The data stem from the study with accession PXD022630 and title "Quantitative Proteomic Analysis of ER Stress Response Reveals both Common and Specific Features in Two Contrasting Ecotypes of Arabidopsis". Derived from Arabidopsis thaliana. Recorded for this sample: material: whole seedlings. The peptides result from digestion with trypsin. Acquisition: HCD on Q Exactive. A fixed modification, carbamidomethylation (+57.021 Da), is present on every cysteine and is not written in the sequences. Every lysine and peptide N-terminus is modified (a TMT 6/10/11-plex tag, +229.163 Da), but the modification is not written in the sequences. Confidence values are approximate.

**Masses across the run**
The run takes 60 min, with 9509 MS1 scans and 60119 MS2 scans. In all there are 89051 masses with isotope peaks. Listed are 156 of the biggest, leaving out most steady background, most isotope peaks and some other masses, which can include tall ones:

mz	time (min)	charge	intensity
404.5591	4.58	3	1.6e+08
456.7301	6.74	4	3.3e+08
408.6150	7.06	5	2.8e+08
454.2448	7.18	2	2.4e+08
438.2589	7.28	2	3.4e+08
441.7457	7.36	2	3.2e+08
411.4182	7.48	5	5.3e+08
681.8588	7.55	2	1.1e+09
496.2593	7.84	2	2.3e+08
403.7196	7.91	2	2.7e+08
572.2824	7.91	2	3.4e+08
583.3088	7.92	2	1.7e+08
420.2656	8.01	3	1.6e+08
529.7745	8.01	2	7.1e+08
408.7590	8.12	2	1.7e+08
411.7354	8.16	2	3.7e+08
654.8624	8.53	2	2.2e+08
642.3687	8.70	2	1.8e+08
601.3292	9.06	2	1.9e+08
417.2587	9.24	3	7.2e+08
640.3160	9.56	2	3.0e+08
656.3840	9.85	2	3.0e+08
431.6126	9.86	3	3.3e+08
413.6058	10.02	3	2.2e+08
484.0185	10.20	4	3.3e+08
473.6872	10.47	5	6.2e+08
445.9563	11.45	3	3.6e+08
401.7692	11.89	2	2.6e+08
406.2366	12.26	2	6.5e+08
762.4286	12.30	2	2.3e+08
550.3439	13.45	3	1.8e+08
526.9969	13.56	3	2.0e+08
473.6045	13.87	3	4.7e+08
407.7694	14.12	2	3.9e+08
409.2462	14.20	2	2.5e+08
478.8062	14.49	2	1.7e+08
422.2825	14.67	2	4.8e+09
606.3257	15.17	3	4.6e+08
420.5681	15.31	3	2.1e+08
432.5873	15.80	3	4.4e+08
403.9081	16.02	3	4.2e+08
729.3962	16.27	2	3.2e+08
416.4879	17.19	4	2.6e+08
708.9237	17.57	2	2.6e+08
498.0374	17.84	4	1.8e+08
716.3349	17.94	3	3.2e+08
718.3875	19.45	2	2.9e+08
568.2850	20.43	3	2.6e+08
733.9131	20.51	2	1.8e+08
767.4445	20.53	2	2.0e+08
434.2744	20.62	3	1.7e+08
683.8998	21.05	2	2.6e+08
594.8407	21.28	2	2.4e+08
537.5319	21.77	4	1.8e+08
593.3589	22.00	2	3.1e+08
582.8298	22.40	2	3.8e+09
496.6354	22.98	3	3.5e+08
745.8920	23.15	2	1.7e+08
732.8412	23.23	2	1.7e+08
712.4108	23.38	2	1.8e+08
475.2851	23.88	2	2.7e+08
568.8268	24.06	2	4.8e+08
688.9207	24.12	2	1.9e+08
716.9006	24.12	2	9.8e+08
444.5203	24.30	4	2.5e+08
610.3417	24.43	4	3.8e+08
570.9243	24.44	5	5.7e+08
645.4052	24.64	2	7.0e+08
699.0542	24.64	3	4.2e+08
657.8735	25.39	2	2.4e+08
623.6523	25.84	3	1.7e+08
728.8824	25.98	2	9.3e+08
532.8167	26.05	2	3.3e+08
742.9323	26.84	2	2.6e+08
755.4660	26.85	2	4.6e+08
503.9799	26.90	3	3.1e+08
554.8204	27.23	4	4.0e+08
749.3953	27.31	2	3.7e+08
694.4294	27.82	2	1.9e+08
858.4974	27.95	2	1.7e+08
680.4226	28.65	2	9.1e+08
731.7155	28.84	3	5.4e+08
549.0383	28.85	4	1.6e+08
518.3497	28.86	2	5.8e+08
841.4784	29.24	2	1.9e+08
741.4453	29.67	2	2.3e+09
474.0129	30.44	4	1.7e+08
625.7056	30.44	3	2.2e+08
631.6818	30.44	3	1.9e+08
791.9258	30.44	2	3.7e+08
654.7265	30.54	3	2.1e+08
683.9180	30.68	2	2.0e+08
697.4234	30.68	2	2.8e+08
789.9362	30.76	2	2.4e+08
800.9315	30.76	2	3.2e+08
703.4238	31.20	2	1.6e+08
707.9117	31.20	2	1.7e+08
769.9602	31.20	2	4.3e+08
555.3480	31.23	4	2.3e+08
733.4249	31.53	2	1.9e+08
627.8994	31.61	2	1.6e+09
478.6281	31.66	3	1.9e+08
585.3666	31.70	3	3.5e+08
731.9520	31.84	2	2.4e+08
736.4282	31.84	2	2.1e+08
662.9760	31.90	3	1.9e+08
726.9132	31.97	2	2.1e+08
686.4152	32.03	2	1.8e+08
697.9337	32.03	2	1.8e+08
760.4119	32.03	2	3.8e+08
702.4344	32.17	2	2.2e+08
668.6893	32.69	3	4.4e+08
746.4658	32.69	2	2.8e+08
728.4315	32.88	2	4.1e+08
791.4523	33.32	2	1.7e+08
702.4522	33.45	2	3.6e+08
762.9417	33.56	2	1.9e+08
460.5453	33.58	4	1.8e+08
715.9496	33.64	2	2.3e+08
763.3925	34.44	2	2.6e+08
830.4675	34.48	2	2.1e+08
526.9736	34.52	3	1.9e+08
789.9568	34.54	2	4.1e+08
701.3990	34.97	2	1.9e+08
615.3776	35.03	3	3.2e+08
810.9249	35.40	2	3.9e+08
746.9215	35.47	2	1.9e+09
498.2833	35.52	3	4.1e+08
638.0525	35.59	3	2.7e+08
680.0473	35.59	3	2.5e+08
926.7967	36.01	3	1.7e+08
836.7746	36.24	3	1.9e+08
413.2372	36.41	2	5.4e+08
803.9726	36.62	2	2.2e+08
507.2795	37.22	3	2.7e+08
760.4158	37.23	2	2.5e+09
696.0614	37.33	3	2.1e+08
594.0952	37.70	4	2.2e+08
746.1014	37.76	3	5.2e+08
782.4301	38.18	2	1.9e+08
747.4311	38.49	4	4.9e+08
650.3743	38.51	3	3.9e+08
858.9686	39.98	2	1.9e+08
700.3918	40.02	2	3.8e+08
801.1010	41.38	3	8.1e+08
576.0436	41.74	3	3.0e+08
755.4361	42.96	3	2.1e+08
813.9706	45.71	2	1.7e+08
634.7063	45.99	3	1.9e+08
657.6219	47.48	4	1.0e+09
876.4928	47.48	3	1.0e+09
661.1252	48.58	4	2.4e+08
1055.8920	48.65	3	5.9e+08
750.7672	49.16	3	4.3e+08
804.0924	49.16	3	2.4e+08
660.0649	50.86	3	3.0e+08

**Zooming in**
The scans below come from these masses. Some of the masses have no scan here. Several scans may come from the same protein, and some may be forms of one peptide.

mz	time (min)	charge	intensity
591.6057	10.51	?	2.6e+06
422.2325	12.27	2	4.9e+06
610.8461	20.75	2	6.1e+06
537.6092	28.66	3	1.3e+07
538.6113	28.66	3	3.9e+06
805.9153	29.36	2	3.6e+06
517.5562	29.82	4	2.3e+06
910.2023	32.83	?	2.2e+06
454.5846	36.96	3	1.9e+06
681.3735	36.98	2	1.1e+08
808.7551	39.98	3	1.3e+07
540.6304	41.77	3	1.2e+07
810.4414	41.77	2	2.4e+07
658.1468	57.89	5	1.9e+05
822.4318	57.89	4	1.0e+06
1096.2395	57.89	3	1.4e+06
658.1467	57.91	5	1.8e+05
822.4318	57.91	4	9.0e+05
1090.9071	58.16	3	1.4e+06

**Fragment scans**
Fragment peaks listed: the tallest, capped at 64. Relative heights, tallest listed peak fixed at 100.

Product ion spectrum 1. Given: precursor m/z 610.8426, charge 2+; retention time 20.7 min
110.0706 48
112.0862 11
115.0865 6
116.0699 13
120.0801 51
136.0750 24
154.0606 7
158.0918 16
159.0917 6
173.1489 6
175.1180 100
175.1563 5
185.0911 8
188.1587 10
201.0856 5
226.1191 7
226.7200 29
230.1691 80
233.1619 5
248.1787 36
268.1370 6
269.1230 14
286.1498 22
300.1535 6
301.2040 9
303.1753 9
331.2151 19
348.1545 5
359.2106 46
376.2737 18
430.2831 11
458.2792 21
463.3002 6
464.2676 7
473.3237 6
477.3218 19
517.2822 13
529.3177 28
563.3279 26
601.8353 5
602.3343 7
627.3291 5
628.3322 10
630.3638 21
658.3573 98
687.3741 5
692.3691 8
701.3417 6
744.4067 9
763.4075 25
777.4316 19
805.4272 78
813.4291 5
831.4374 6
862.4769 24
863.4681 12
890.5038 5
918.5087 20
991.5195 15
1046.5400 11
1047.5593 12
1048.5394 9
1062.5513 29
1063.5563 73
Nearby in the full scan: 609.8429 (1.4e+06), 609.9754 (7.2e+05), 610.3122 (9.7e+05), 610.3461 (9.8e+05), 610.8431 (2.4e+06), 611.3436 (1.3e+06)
Fragment matches: 175.1180 is y1 | 303.1753 is y2 | 563.3279 is y4 | 692.3691 is y5 | 763.4075 is y6 | 862.4769 is y7 | 359.2106 is b1 | 458.2792 is b2 | 529.3177 is b3 | 658.3573 is b4 | 805.4272 is b5 | 918.5087 is b6 | 158.0918 is y1-NH3 | 286.1498 is y2-NH3 | 331.2151 is a1 | 430.2831 is a2 | 630.3638 is a4 | 777.4316 is a5 | 890.5038 is a6 | 601.8353 is p-H2O++ | 602.3343 is p-NH3++ | 201.0856 is internal AE | 300.1535 is internal VAE | 348.1545 is internal AEF | 112.0862 is imm R-NH3 | 120.0801 is imm F | 230.1691 is whole tag | 863.4681 is y7 M+1
Peptide call: EVAEFIQR
P(correct): 0.99
Protein: Glutamate--glyoxylate aminotransferase 1 (GGAT1, Q9LR30)

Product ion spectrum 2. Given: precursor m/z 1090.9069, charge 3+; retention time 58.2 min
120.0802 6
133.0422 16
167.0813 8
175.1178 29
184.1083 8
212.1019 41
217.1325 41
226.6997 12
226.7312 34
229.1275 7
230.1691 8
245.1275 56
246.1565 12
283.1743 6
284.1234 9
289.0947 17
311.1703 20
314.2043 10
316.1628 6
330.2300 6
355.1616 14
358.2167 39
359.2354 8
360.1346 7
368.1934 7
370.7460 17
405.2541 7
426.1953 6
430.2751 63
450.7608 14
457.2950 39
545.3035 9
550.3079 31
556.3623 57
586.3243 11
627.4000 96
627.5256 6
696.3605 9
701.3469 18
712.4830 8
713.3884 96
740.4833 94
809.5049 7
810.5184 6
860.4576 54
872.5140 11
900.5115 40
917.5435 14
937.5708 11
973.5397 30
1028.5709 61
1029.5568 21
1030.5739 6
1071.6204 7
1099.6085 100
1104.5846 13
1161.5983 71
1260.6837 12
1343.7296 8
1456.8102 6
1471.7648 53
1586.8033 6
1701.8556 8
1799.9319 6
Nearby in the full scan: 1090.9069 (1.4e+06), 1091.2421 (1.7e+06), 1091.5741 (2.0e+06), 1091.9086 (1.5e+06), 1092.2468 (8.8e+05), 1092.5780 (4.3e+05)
Fragment matches: 175.1178 is y1 | 246.1565 is y2 | 359.2354 is y3 | 430.2751 is y4 | 545.3035 is y5 | 713.3884 is y7 | 860.4576 is y8 | 973.5397 is y9 | 1104.5846 is y10 | 1161.5983 is y11 | 1260.6837 is y12 | 1471.7648 is y14 | 1586.8033 is y15 | 457.2950 is b2 | 556.3623 is b3 | 627.4000 is b4 | 740.4833 is b5 | 900.5115 is b6 | 1028.5709 is b7 | 1099.6085 is b8 | 1343.7296 is b10 | 1456.8102 is b11 | 1799.9319 is b14 | 229.1275 is y2-NH3 | 696.3605 is y7-NH3 | 330.2300 is a1 | 712.4830 is a5 | 872.5140 is a6 | 1071.6204 is a8 | 184.1083 is internal PN-CO | 212.1019 is internal PN | 217.1325 is internal PF-CO | 245.1275 is internal PF | 284.1234 is internal PAD | 289.0947 is internal CQ | 311.1703 is internal PNV | 316.1628 is internal APF | 355.1616 is internal PADA | 358.2167 is internal PFL | 360.1346 is internal CQA | 368.1934 is internal PNVG | 426.1953 is internal DPNV | 586.3243 is internal PFLLD | 701.3469 is internal PFLLDD | 120.0802 is imm F | 133.0422 is imm C(cam) | 230.1691 is whole tag
Peptide call: QVVALCQAPFLLDDPNVGMLFPADAIAR
P(correct): 0.99
Protein: Glutamate--glyoxylate aminotransferase 1 (GGAT1, Q9LR30)

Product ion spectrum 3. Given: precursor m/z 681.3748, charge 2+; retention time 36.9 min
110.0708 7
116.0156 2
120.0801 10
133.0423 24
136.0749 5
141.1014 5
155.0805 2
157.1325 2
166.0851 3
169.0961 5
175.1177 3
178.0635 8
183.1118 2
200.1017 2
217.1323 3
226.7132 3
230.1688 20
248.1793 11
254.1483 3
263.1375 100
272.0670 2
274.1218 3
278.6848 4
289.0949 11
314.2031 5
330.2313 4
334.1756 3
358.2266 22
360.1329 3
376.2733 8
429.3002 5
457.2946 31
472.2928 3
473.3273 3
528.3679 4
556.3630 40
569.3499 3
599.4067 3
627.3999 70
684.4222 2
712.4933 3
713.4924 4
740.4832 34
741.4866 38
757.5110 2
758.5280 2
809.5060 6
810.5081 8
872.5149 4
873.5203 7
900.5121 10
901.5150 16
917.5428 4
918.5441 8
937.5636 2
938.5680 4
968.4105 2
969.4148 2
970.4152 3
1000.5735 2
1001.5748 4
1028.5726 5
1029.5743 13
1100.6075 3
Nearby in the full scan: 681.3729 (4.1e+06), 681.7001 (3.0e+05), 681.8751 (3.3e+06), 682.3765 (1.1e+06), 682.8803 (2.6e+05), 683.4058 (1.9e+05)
Against scan 2, this peptide measures about 1908.96 Da lighter. Shared peaks include scan 2's b2, b3, b4, b5, b6 and b7.
Fragment matches: 166.0851 is y1 | 263.1375 is y2 | 334.1756 is y3 | 358.2266 is b1 | 457.2946 is b2 | 556.3630 is b3 | 627.3999 is b4 | 740.4832 is b5 | 900.5121 is b6 | 1028.5726 is b7 | 330.2313 is a1 | 429.3002 is a2 | 528.3679 is a3 | 599.4067 is a4 | 712.4933 is a5 | 872.5149 is a6 | 1000.5735 is a7 | 141.1014 is internal AP-CO | 169.0961 is internal AP | 200.1017 is internal QA | 274.1218 is internal LC | 289.0949 is internal CQ | 360.1329 is internal CQA | 120.0801 is imm F | 133.0423 is imm C(cam) | 230.1688 is whole tag
Peptide call: QVVALCQAPF
P(correct): 0.99
Protein: Glutamate--glyoxylate aminotransferase 1 (GGAT1, Q9LR30)

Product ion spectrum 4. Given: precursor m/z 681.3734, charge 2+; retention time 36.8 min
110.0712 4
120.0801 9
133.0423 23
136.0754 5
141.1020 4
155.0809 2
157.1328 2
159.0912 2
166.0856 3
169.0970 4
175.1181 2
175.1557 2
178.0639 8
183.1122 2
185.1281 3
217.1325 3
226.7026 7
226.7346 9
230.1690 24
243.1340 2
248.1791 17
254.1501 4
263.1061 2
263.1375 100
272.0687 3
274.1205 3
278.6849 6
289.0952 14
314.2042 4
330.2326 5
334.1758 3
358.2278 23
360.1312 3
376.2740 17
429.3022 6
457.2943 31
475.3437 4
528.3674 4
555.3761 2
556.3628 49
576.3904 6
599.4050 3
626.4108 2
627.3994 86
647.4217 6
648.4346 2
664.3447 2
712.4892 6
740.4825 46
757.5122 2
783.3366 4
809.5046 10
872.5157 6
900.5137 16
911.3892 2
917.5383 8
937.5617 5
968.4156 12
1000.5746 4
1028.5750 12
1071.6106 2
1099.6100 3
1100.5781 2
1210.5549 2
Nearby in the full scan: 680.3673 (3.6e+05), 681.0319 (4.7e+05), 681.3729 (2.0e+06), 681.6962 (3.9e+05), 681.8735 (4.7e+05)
The same precursor as scan 3 and at about the same time. Recurring here: that scan's b3, b4, b5, b6, b7, y1, y2 and y3.
Fragment matches: 166.0856 is y1 | 263.1375 is y2 | 334.1758 is y3 | 358.2278 is b1 | 457.2943 is b2 | 556.3628 is b3 | 627.3994 is b4 | 740.4825 is b5 | 900.5137 is b6 | 1028.5750 is b7 | 1099.6100 is b8 | 330.2326 is a1 | 429.3022 is a2 | 528.3674 is a3 | 599.4050 is a4 | 712.4892 is a5 | 872.5157 is a6 | 1000.5746 is a7 | 1071.6106 is a8 | 141.1020 is internal AP-CO | 157.1328 is internal AL-CO | 169.0970 is internal AP | 185.1281 is internal AL | 274.1205 is internal LC | 289.0952 is internal CQ | 360.1312 is internal CQA | 120.0801 is imm F | 133.0423 is imm C(cam) | 230.1690 is whole tag
Peptide call: QVVALCQAPF
P(correct): 0.99
Protein: Glutamate--glyoxylate aminotransferase 1 (GGAT1, Q9LR30)

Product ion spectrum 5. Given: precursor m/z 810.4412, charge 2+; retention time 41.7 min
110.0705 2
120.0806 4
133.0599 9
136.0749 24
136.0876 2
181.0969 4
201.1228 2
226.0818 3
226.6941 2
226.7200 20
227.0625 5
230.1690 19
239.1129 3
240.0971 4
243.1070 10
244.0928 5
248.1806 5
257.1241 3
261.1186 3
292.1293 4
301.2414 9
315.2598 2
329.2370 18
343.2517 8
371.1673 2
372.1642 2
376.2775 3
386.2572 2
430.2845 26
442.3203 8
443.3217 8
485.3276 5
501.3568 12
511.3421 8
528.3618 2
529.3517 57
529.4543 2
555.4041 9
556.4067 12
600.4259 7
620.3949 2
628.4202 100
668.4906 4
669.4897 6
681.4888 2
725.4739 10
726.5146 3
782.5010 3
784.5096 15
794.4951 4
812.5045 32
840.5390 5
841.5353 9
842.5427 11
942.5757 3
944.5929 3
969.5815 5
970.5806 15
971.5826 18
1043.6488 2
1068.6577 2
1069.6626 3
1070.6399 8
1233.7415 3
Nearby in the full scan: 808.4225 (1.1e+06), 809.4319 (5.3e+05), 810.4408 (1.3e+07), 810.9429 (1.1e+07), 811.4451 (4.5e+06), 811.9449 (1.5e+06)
Fragment matches: 133.0599 is y1 | 261.1186 is y2 | 343.2517 is b1 | 442.3203 is b2 | 555.4041 is b3 | 668.4906 is b4 | 840.5390 is b6 | 969.5815 is b7 | 1068.6577 is b8 | 243.1070 is y2-H2O | 244.0928 is y2-NH3 | 371.1673 is y3-H2O | 315.2598 is a1 | 136.0749 is imm Y | 230.1690 is whole tag
Peptide call: LVLLGDEVYQQN
P(correct): 0.90
Protein: Glutamate--glyoxylate aminotransferase 1 (GGAT1, Q9LR30) (or a close relative)

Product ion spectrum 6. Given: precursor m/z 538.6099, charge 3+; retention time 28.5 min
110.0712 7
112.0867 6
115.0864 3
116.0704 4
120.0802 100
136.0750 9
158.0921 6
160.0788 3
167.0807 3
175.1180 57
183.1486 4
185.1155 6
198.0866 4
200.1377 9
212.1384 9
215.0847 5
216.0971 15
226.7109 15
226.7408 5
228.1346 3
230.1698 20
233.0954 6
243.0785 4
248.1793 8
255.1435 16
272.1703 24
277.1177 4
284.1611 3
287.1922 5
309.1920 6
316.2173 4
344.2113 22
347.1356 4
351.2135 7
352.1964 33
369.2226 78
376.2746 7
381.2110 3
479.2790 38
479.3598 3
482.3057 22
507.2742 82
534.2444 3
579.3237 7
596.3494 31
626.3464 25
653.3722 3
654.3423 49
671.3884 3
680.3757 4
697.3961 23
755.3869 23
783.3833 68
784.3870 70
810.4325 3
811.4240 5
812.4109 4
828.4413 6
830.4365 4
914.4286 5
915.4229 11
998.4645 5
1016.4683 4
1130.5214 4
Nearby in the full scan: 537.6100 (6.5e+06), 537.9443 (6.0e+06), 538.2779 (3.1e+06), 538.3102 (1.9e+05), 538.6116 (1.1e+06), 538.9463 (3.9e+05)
Fragment matches: 175.1180 is y1 | 272.1703 is y2 | 369.2226 is y3 | 185.1155 is y3++ | 482.3057 is y4 | 596.3494 is y5 | 697.3961 is y6 | 828.4413 is y7 | 287.1922 is b1 | 344.2113 is b2 | 507.2742 is b3 | 654.3423 is b4 | 783.3833 is b5 | 914.4286 is b6 | 158.0921 is y1-NH3 | 255.1435 is y2-NH3 | 351.2135 is y3-H2O | 352.1964 is y3-NH3 | 579.3237 is y5-NH3 | 680.3757 is y6-NH3 | 810.4325 is y7-H2O | 316.2173 is a2 | 479.2790 is a3 | 626.3464 is a4 | 755.3869 is a5 | 198.0866 is internal TN-H2O | 200.1377 is internal NL-CO | 215.0847 is internal MT-H2O | 216.0971 is internal TN | 228.1346 is internal NL | 233.0954 is internal MT | 277.1177 is internal FE | 347.1356 is internal MTN | 112.0867 is imm R-NH3 | 120.0802 is imm F | 136.0750 is imm Y | 230.1698 is whole tag | 784.3870 is b5 M+1 | 811.4240 is y7-H2O M+1 | 915.4229 is b6 M+1
Peptide call: GGYFEMTNLPPR selected as M+3
P(correct): 0.50
Could also be: GGYFEMTNIPPR selected as M+3 [0.50]
Mass alone cannot separate the I and L versions.
Protein: Glutamate--glyoxylate aminotransferase 1 (GGAT1, Q9LR30) (or a close relative)

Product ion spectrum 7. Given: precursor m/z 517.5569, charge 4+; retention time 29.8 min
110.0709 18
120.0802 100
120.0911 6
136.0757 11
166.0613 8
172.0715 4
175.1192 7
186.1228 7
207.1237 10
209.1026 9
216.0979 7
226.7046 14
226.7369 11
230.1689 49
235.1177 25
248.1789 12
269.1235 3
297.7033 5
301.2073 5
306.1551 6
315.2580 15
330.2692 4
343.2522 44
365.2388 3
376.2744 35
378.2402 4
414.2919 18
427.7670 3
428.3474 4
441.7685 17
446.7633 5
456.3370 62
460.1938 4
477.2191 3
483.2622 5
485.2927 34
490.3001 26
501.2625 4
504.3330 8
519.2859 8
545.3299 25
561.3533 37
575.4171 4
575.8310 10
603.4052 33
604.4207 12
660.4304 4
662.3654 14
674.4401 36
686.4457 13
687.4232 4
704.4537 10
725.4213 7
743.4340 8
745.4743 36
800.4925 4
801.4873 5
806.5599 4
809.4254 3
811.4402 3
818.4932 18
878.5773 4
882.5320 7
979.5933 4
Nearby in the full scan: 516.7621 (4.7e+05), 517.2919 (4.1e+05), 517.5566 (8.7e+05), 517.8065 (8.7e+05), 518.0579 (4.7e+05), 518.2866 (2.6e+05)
Fragment matches: 376.2744 is y1 | 504.3330 is y2 | 561.3533 is y3 | 674.4401 is y4 | 745.4743 is y5 | 882.5320 is y6 | 441.7685 is y6++ | 979.5933 is y7 | 490.3001 is y7++ | 575.8310 is y9++ | 343.2522 is b1 | 456.3370 is b2 | 603.4052 is b3 | 704.4537 is b4 | 818.4932 is b5 | 686.4457 is b4-H2O | 800.4925 is b5-H2O | 315.2580 is a1 | 428.3474 is a2 | 575.4171 is a3 | 172.0715 is internal GN | 207.1237 is internal PH-CO | 209.1026 is internal HA | 216.0979 is internal TN | 235.1177 is internal PH | 269.1235 is internal GNP | 306.1551 is internal PHA | 110.0709 is imm H | 120.0802 is imm F | 230.1689 is whole tag
Peptide call: IIFTNVGNPHALGQK
P(correct): 0.99
Protein: Glutamate--glyoxylate aminotransferase 1 (GGAT1, Q9LR30) (or a close relative)

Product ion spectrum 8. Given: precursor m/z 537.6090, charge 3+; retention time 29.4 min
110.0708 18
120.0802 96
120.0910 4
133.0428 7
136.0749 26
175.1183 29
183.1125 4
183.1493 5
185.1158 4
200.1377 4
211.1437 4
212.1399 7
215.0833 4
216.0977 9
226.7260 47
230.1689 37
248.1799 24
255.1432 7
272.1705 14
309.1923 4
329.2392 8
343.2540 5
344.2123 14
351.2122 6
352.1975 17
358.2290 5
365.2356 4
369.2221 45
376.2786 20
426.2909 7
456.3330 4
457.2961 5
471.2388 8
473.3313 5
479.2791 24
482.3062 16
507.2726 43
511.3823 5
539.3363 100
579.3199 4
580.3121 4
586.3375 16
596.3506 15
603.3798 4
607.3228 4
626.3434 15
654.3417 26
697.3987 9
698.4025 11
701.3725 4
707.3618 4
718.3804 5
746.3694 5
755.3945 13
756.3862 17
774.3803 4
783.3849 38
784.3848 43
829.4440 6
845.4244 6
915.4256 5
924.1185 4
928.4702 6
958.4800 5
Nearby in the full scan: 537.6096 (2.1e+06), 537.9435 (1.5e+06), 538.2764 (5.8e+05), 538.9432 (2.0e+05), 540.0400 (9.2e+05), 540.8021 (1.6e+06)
Fragment matches: 175.1183 is y1 | 272.1705 is y2 | 369.2221 is y3 | 185.1158 is y3++ | 482.3062 is y4 | 596.3506 is y5 | 697.3987 is y6 | 344.2123 is b2 | 507.2726 is b3 | 654.3417 is b4 | 783.3849 is b5 | 255.1432 is y2-NH3 | 351.2122 is y3-H2O | 352.1975 is y3-NH3 | 579.3199 is y5-NH3 | 479.2791 is a3 | 626.3434 is a4 | 755.3945 is a5 | 183.1493 is internal LP-CO | 211.1437 is internal LP | 216.0977 is internal TN | 120.0802 is imm F | 136.0749 is imm Y | 230.1689 is whole tag
Peptide call: GGYFEMTNLPPR
P(correct): 0.65
Could also be: GGYFEMTNIPPR [0.35]
Mass alone cannot separate the I and L versions.
Protein: Glutamate--glyoxylate aminotransferase 1 (GGAT1, Q9LR30) (or a close relative)

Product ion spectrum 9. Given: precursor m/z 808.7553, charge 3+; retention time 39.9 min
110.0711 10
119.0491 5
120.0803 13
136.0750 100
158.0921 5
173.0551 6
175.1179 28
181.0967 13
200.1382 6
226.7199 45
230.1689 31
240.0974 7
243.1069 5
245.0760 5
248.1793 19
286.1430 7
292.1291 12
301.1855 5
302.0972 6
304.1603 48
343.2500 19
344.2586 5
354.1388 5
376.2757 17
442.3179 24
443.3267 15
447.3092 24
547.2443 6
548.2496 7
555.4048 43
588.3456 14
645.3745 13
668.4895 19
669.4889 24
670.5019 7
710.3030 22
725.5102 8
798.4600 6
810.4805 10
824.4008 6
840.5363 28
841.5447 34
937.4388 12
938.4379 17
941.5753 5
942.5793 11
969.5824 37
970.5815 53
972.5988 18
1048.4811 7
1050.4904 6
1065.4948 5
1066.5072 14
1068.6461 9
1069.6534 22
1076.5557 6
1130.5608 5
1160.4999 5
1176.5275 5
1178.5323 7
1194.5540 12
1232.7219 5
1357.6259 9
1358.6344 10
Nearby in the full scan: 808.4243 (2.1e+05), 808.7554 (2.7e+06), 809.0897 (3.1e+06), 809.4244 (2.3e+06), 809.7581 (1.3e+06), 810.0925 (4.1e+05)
Compared with scan 5, this peptide measures about 804.38 Da heavier. The peaks in common include that scan's b1, b2, b3, b4, b6, b7 and b8. Shifted by that mass: that scan's y1 to 937.4388 (y7 here), y2 to 1065.4948 (y8 here).
Fragment matches: 175.1179 is y1 | 304.1603 is y2 | 547.2443 is y4 | 710.3030 is y5 | 937.4388 is y7 | 1065.4948 is y8 | 343.2500 is b1 | 442.3179 is b2 | 555.4048 is b3 | 668.4895 is b4 | 725.5102 is b5 | 840.5363 is b6 | 969.5824 is b7 | 1068.6461 is b8 | 158.0921 is y1-NH3 | 1176.5275 is y9-NH3 | 941.5753 is a7 | 173.0551 is internal GD | 243.1069 is internal QN | 245.0760 is internal DE | 286.1430 is internal LGD | 292.1291 is internal YQ | 302.0972 is internal GDE | 136.0750 is imm Y | 230.1689 is whole tag | 344.2586 is b1 M+1 | 443.3267 is b2 M+1
Peptide call: LVLLGDEVYQQNIYQDER
P(correct): 0.99
Protein: Glutamate--glyoxylate aminotransferase 1 (GGAT1, Q9LR30) (or a close relative)

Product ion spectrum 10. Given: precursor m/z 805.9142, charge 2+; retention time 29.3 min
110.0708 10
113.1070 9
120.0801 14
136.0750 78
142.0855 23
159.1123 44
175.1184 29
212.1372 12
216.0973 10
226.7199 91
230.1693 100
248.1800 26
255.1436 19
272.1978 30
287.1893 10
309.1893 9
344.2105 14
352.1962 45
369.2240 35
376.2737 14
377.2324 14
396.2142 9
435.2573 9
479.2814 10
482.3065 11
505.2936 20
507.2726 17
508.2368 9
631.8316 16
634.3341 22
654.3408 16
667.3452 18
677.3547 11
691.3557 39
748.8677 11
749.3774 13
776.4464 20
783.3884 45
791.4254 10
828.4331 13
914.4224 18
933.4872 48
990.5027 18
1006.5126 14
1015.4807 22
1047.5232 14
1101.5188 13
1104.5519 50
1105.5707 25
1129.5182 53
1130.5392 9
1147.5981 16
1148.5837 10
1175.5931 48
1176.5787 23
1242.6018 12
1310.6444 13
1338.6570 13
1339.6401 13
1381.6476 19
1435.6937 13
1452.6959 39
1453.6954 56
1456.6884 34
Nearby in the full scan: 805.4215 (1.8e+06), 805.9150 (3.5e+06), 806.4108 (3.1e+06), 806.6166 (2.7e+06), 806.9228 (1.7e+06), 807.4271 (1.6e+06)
Fragment matches: 175.1184 is y1 | 369.2240 is y3 | 482.3065 is y4 | 828.4331 is y7 | 1104.5519 is y9 | 287.1893 is b1 | 344.2105 is b2 | 507.2726 is b3 | 654.3408 is b4 | 783.3884 is b5 | 914.4224 is b6 | 1015.4807 is b7 | 1129.5182 is b8 | 1242.6018 is b9 | 1339.6401 is b10 | 255.1436 is y2-NH3 | 352.1962 is y3-NH3 | 479.2814 is a3 | 1101.5188 is a8 | 120.0801 is imm F | 136.0750 is imm Y | 230.1693 is whole tag | 1105.5707 is y9 M+1 | 1130.5392 is b8 M+1
Peptide call: GGYFEMTNLPPR
P(correct): 0.65
Could also be: GGYFEMTNIPPR [0.35]
Mass alone cannot separate the I and L versions.
Protein: Glutamate--glyoxylate aminotransferase 1 (GGAT1, Q9LR30) (or a close relative)

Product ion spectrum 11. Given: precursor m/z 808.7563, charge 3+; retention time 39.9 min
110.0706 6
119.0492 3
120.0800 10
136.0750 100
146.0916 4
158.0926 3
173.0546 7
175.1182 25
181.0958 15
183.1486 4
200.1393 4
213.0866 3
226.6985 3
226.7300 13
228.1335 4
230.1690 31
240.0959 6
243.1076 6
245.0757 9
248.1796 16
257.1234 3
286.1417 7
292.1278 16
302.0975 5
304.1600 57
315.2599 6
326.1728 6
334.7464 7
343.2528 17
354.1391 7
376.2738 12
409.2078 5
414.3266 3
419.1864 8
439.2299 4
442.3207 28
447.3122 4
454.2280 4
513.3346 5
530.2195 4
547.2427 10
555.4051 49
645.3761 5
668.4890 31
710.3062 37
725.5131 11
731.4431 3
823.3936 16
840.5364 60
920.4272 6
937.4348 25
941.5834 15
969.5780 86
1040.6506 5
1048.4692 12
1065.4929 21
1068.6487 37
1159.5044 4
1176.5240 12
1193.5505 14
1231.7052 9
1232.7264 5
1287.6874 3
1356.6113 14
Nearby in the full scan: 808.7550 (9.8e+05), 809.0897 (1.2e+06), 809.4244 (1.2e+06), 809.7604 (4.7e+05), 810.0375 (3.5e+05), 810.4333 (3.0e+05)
Same precursor as scan 9 and at about the same time. Shared peaks include scan 9's b7, b8, y1, y2, y4, y5, y7 and y8.
Fragment matches: 175.1182 is y1 | 304.1600 is y2 | 419.1864 is y3 | 547.2427 is y4 | 710.3062 is y5 | 823.3936 is y6 | 937.4348 is y7 | 1065.4929 is y8 | 1193.5505 is y9 | 1356.6113 is y10 | 343.2528 is b1 | 442.3207 is b2 | 555.4051 is b3 | 668.4890 is b4 | 725.5131 is b5 | 840.5364 is b6 | 969.5780 is b7 | 1068.6487 is b8 | 1231.7052 is b9 | 158.0926 is y1-NH3 | 530.2195 is y4-NH3 | 1048.4692 is y8-NH3 | 1176.5240 is y9-NH3 | 315.2599 is a1 | 414.3266 is a2 | 941.5834 is a7 | 1040.6506 is a8 | 173.0546 is internal GD | 200.1393 is internal NI-CO | 228.1335 is internal NI | 243.1076 is internal QN | 245.0757 is internal DE | 257.1234 is internal QQ | 286.1417 is internal LGD | 292.1278 is internal YQ | 302.0975 is internal GDE | 136.0750 is imm Y | 230.1690 is whole tag | 1232.7264 is b9 M+1
Peptide call: LVLLGDEVYQQNIYQDER
P(correct): 0.99
Protein: Glutamate--glyoxylate aminotransferase 1 (GGAT1, Q9LR30) (or a close relative)

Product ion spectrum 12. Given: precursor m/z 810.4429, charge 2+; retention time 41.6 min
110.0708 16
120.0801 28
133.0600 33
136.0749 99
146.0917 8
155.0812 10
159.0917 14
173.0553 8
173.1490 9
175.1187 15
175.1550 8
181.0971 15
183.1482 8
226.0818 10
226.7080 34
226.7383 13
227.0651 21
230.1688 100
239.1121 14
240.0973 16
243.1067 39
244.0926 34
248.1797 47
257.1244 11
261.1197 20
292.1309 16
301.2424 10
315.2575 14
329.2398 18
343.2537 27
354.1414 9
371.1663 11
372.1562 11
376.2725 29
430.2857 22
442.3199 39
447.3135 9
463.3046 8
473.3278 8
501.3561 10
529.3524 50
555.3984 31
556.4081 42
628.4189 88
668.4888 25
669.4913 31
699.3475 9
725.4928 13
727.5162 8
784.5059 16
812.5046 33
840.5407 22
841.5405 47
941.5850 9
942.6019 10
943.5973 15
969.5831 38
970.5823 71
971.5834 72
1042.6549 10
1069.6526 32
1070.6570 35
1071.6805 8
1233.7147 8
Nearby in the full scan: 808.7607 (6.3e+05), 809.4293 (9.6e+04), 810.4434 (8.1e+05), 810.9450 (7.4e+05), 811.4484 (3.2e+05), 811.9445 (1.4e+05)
The same precursor as scan 5 and at about the same time. Shared peaks include scan 5's b1, b2, b3, b4, b6, b7, y1 and y2.
Fragment matches: 133.0600 is y1 | 261.1197 is y2 | 343.2537 is b1 | 442.3199 is b2 | 555.3984 is b3 | 668.4888 is b4 | 725.4928 is b5 | 840.5407 is b6 | 969.5831 is b7 | 243.1067 is y2-H2O | 244.0926 is y2-NH3 | 371.1663 is y3-H2O | 372.1562 is y3-NH3 | 315.2575 is a1 | 941.5850 is a7 | 136.0749 is imm Y | 230.1688 is whole tag | 942.6019 is a7 M+1
Peptide call: LVLLGDEVYQQN
P(correct): 0.99
Protein: Glutamate--glyoxylate aminotransferase 1 (GGAT1, Q9LR30) (or a close relative)

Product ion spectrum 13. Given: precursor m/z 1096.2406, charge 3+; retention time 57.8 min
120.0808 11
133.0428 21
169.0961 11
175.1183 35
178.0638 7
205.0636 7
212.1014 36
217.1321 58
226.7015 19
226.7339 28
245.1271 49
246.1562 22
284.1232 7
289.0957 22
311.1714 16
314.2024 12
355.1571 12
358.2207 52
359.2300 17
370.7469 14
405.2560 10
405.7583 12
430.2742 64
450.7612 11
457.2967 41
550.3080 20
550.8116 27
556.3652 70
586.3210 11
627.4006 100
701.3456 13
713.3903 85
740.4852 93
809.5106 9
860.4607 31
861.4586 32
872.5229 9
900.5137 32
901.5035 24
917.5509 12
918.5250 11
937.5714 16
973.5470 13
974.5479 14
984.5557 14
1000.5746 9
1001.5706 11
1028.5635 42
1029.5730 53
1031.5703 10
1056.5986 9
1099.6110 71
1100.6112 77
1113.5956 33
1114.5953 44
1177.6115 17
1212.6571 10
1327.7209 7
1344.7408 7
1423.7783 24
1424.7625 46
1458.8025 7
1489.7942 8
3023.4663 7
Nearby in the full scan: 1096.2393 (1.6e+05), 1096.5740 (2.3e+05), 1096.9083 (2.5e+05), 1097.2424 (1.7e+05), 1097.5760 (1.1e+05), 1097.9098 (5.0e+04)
Compared with scan 2, the neutral mass is about 16.00 Da heavier. Recurring here: that scan's b7, b8, y1, y2, y4, y7, y8 and y9. Moved by the same mass: that scan's y11 to 1177.6115.
Fragment matches: 175.1183 is y1 | 246.1562 is y2 | 430.2742 is y4 | 713.3903 is y7 | 860.4607 is y8 | 973.5470 is y9 | 1177.6115 is y11 | 457.2967 is b2 | 556.3652 is b3 | 627.4006 is b4 | 740.4852 is b5 | 900.5137 is b6 | 1028.5635 is b7 | 1099.6110 is b8 | 1113.5956 is y11-CH4SO | 1212.6571 is y12-CH4SO | 1423.7783 is y14-CH4SO | 872.5229 is a6 | 1000.5746 is a7 | 169.0961 is internal AP | 205.0636 is internal GM(ox) | 212.1014 is internal PN | 217.1321 is internal PF-CO | 245.1271 is internal PF | 284.1232 is internal PAD | 289.0957 is internal CQ | 311.1714 is internal PNV | 355.1571 is internal PADA | 586.3210 is internal PFLLD | 701.3456 is internal PFLLDD | 120.0808 is imm F | 133.0428 is imm C(cam) | 861.4586 is y8 M+1 | 901.5035 is b6 M+1 | 974.5479 is y9 M+1 | 1001.5706 is a7 M+1 | 1029.5730 is b7 M+1 | 1100.6112 is b8 M+1 | 1114.5953 is y11-CH4SO M+1
Peptide call: QVVALCQAPFLLDDPNVGM(ox)LFPADAIAR
P(correct): 0.99
Protein: Glutamate--glyoxylate aminotransferase 1 (GGAT1, Q9LR30)

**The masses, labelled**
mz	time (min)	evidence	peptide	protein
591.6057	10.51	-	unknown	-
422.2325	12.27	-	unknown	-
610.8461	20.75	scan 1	EVAEFIQR	GGAT1
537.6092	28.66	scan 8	GGYFEMTNLPPR (I or L uncertain)	GGAT1 (or a close relative)
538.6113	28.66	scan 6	GGYFEMTNLPPR selected as M+3 (I or L uncertain)	GGAT1 (or a close relative)
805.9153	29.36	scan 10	GGYFEMTNLPPR (I or L uncertain)	GGAT1 (or a close relative)
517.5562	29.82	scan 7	IIFTNVGNPHALGQK	GGAT1 (or a close relative)
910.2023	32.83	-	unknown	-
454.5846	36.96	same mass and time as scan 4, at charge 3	QVVALCQAPF	GGAT1
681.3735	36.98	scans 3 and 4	QVVALCQAPF	GGAT1
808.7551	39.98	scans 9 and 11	LVLLGDEVYQQNIYQDER	GGAT1 (or a close relative)
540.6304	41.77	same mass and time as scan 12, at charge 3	LVLLGDEVYQQN	GGAT1 (or a close relative)
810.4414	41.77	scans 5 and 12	LVLLGDEVYQQN	GGAT1 (or a close relative)
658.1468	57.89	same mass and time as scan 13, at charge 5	QVVALCQAPFLLDDPNVGM(ox)LFPADAIAR	GGAT1
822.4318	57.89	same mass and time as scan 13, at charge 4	QVVALCQAPFLLDDPNVGM(ox)LFPADAIAR	GGAT1
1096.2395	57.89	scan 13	QVVALCQAPFLLDDPNVGM(ox)LFPADAIAR	GGAT1
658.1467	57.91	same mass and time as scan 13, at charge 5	QVVALCQAPFLLDDPNVGM(ox)LFPADAIAR	GGAT1
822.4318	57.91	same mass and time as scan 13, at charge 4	QVVALCQAPFLLDDPNVGM(ox)LFPADAIAR	GGAT1
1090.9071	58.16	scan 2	QVVALCQAPFLLDDPNVGMLFPADAIAR	GGAT1

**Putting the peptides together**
- Scans 1, 2, 3, 4, 5, 6, 7, 8, 9, 10, 11, 12 and 13: 7 peptides of Glutamate--glyoxylate aminotransferase 1 (GGAT1, Q9LR30). These scans cover residues 40-54, 61-88, 115-122, 244-261 and 301-312 of its 481 residues. 4 of the peptides could also come from a close relative.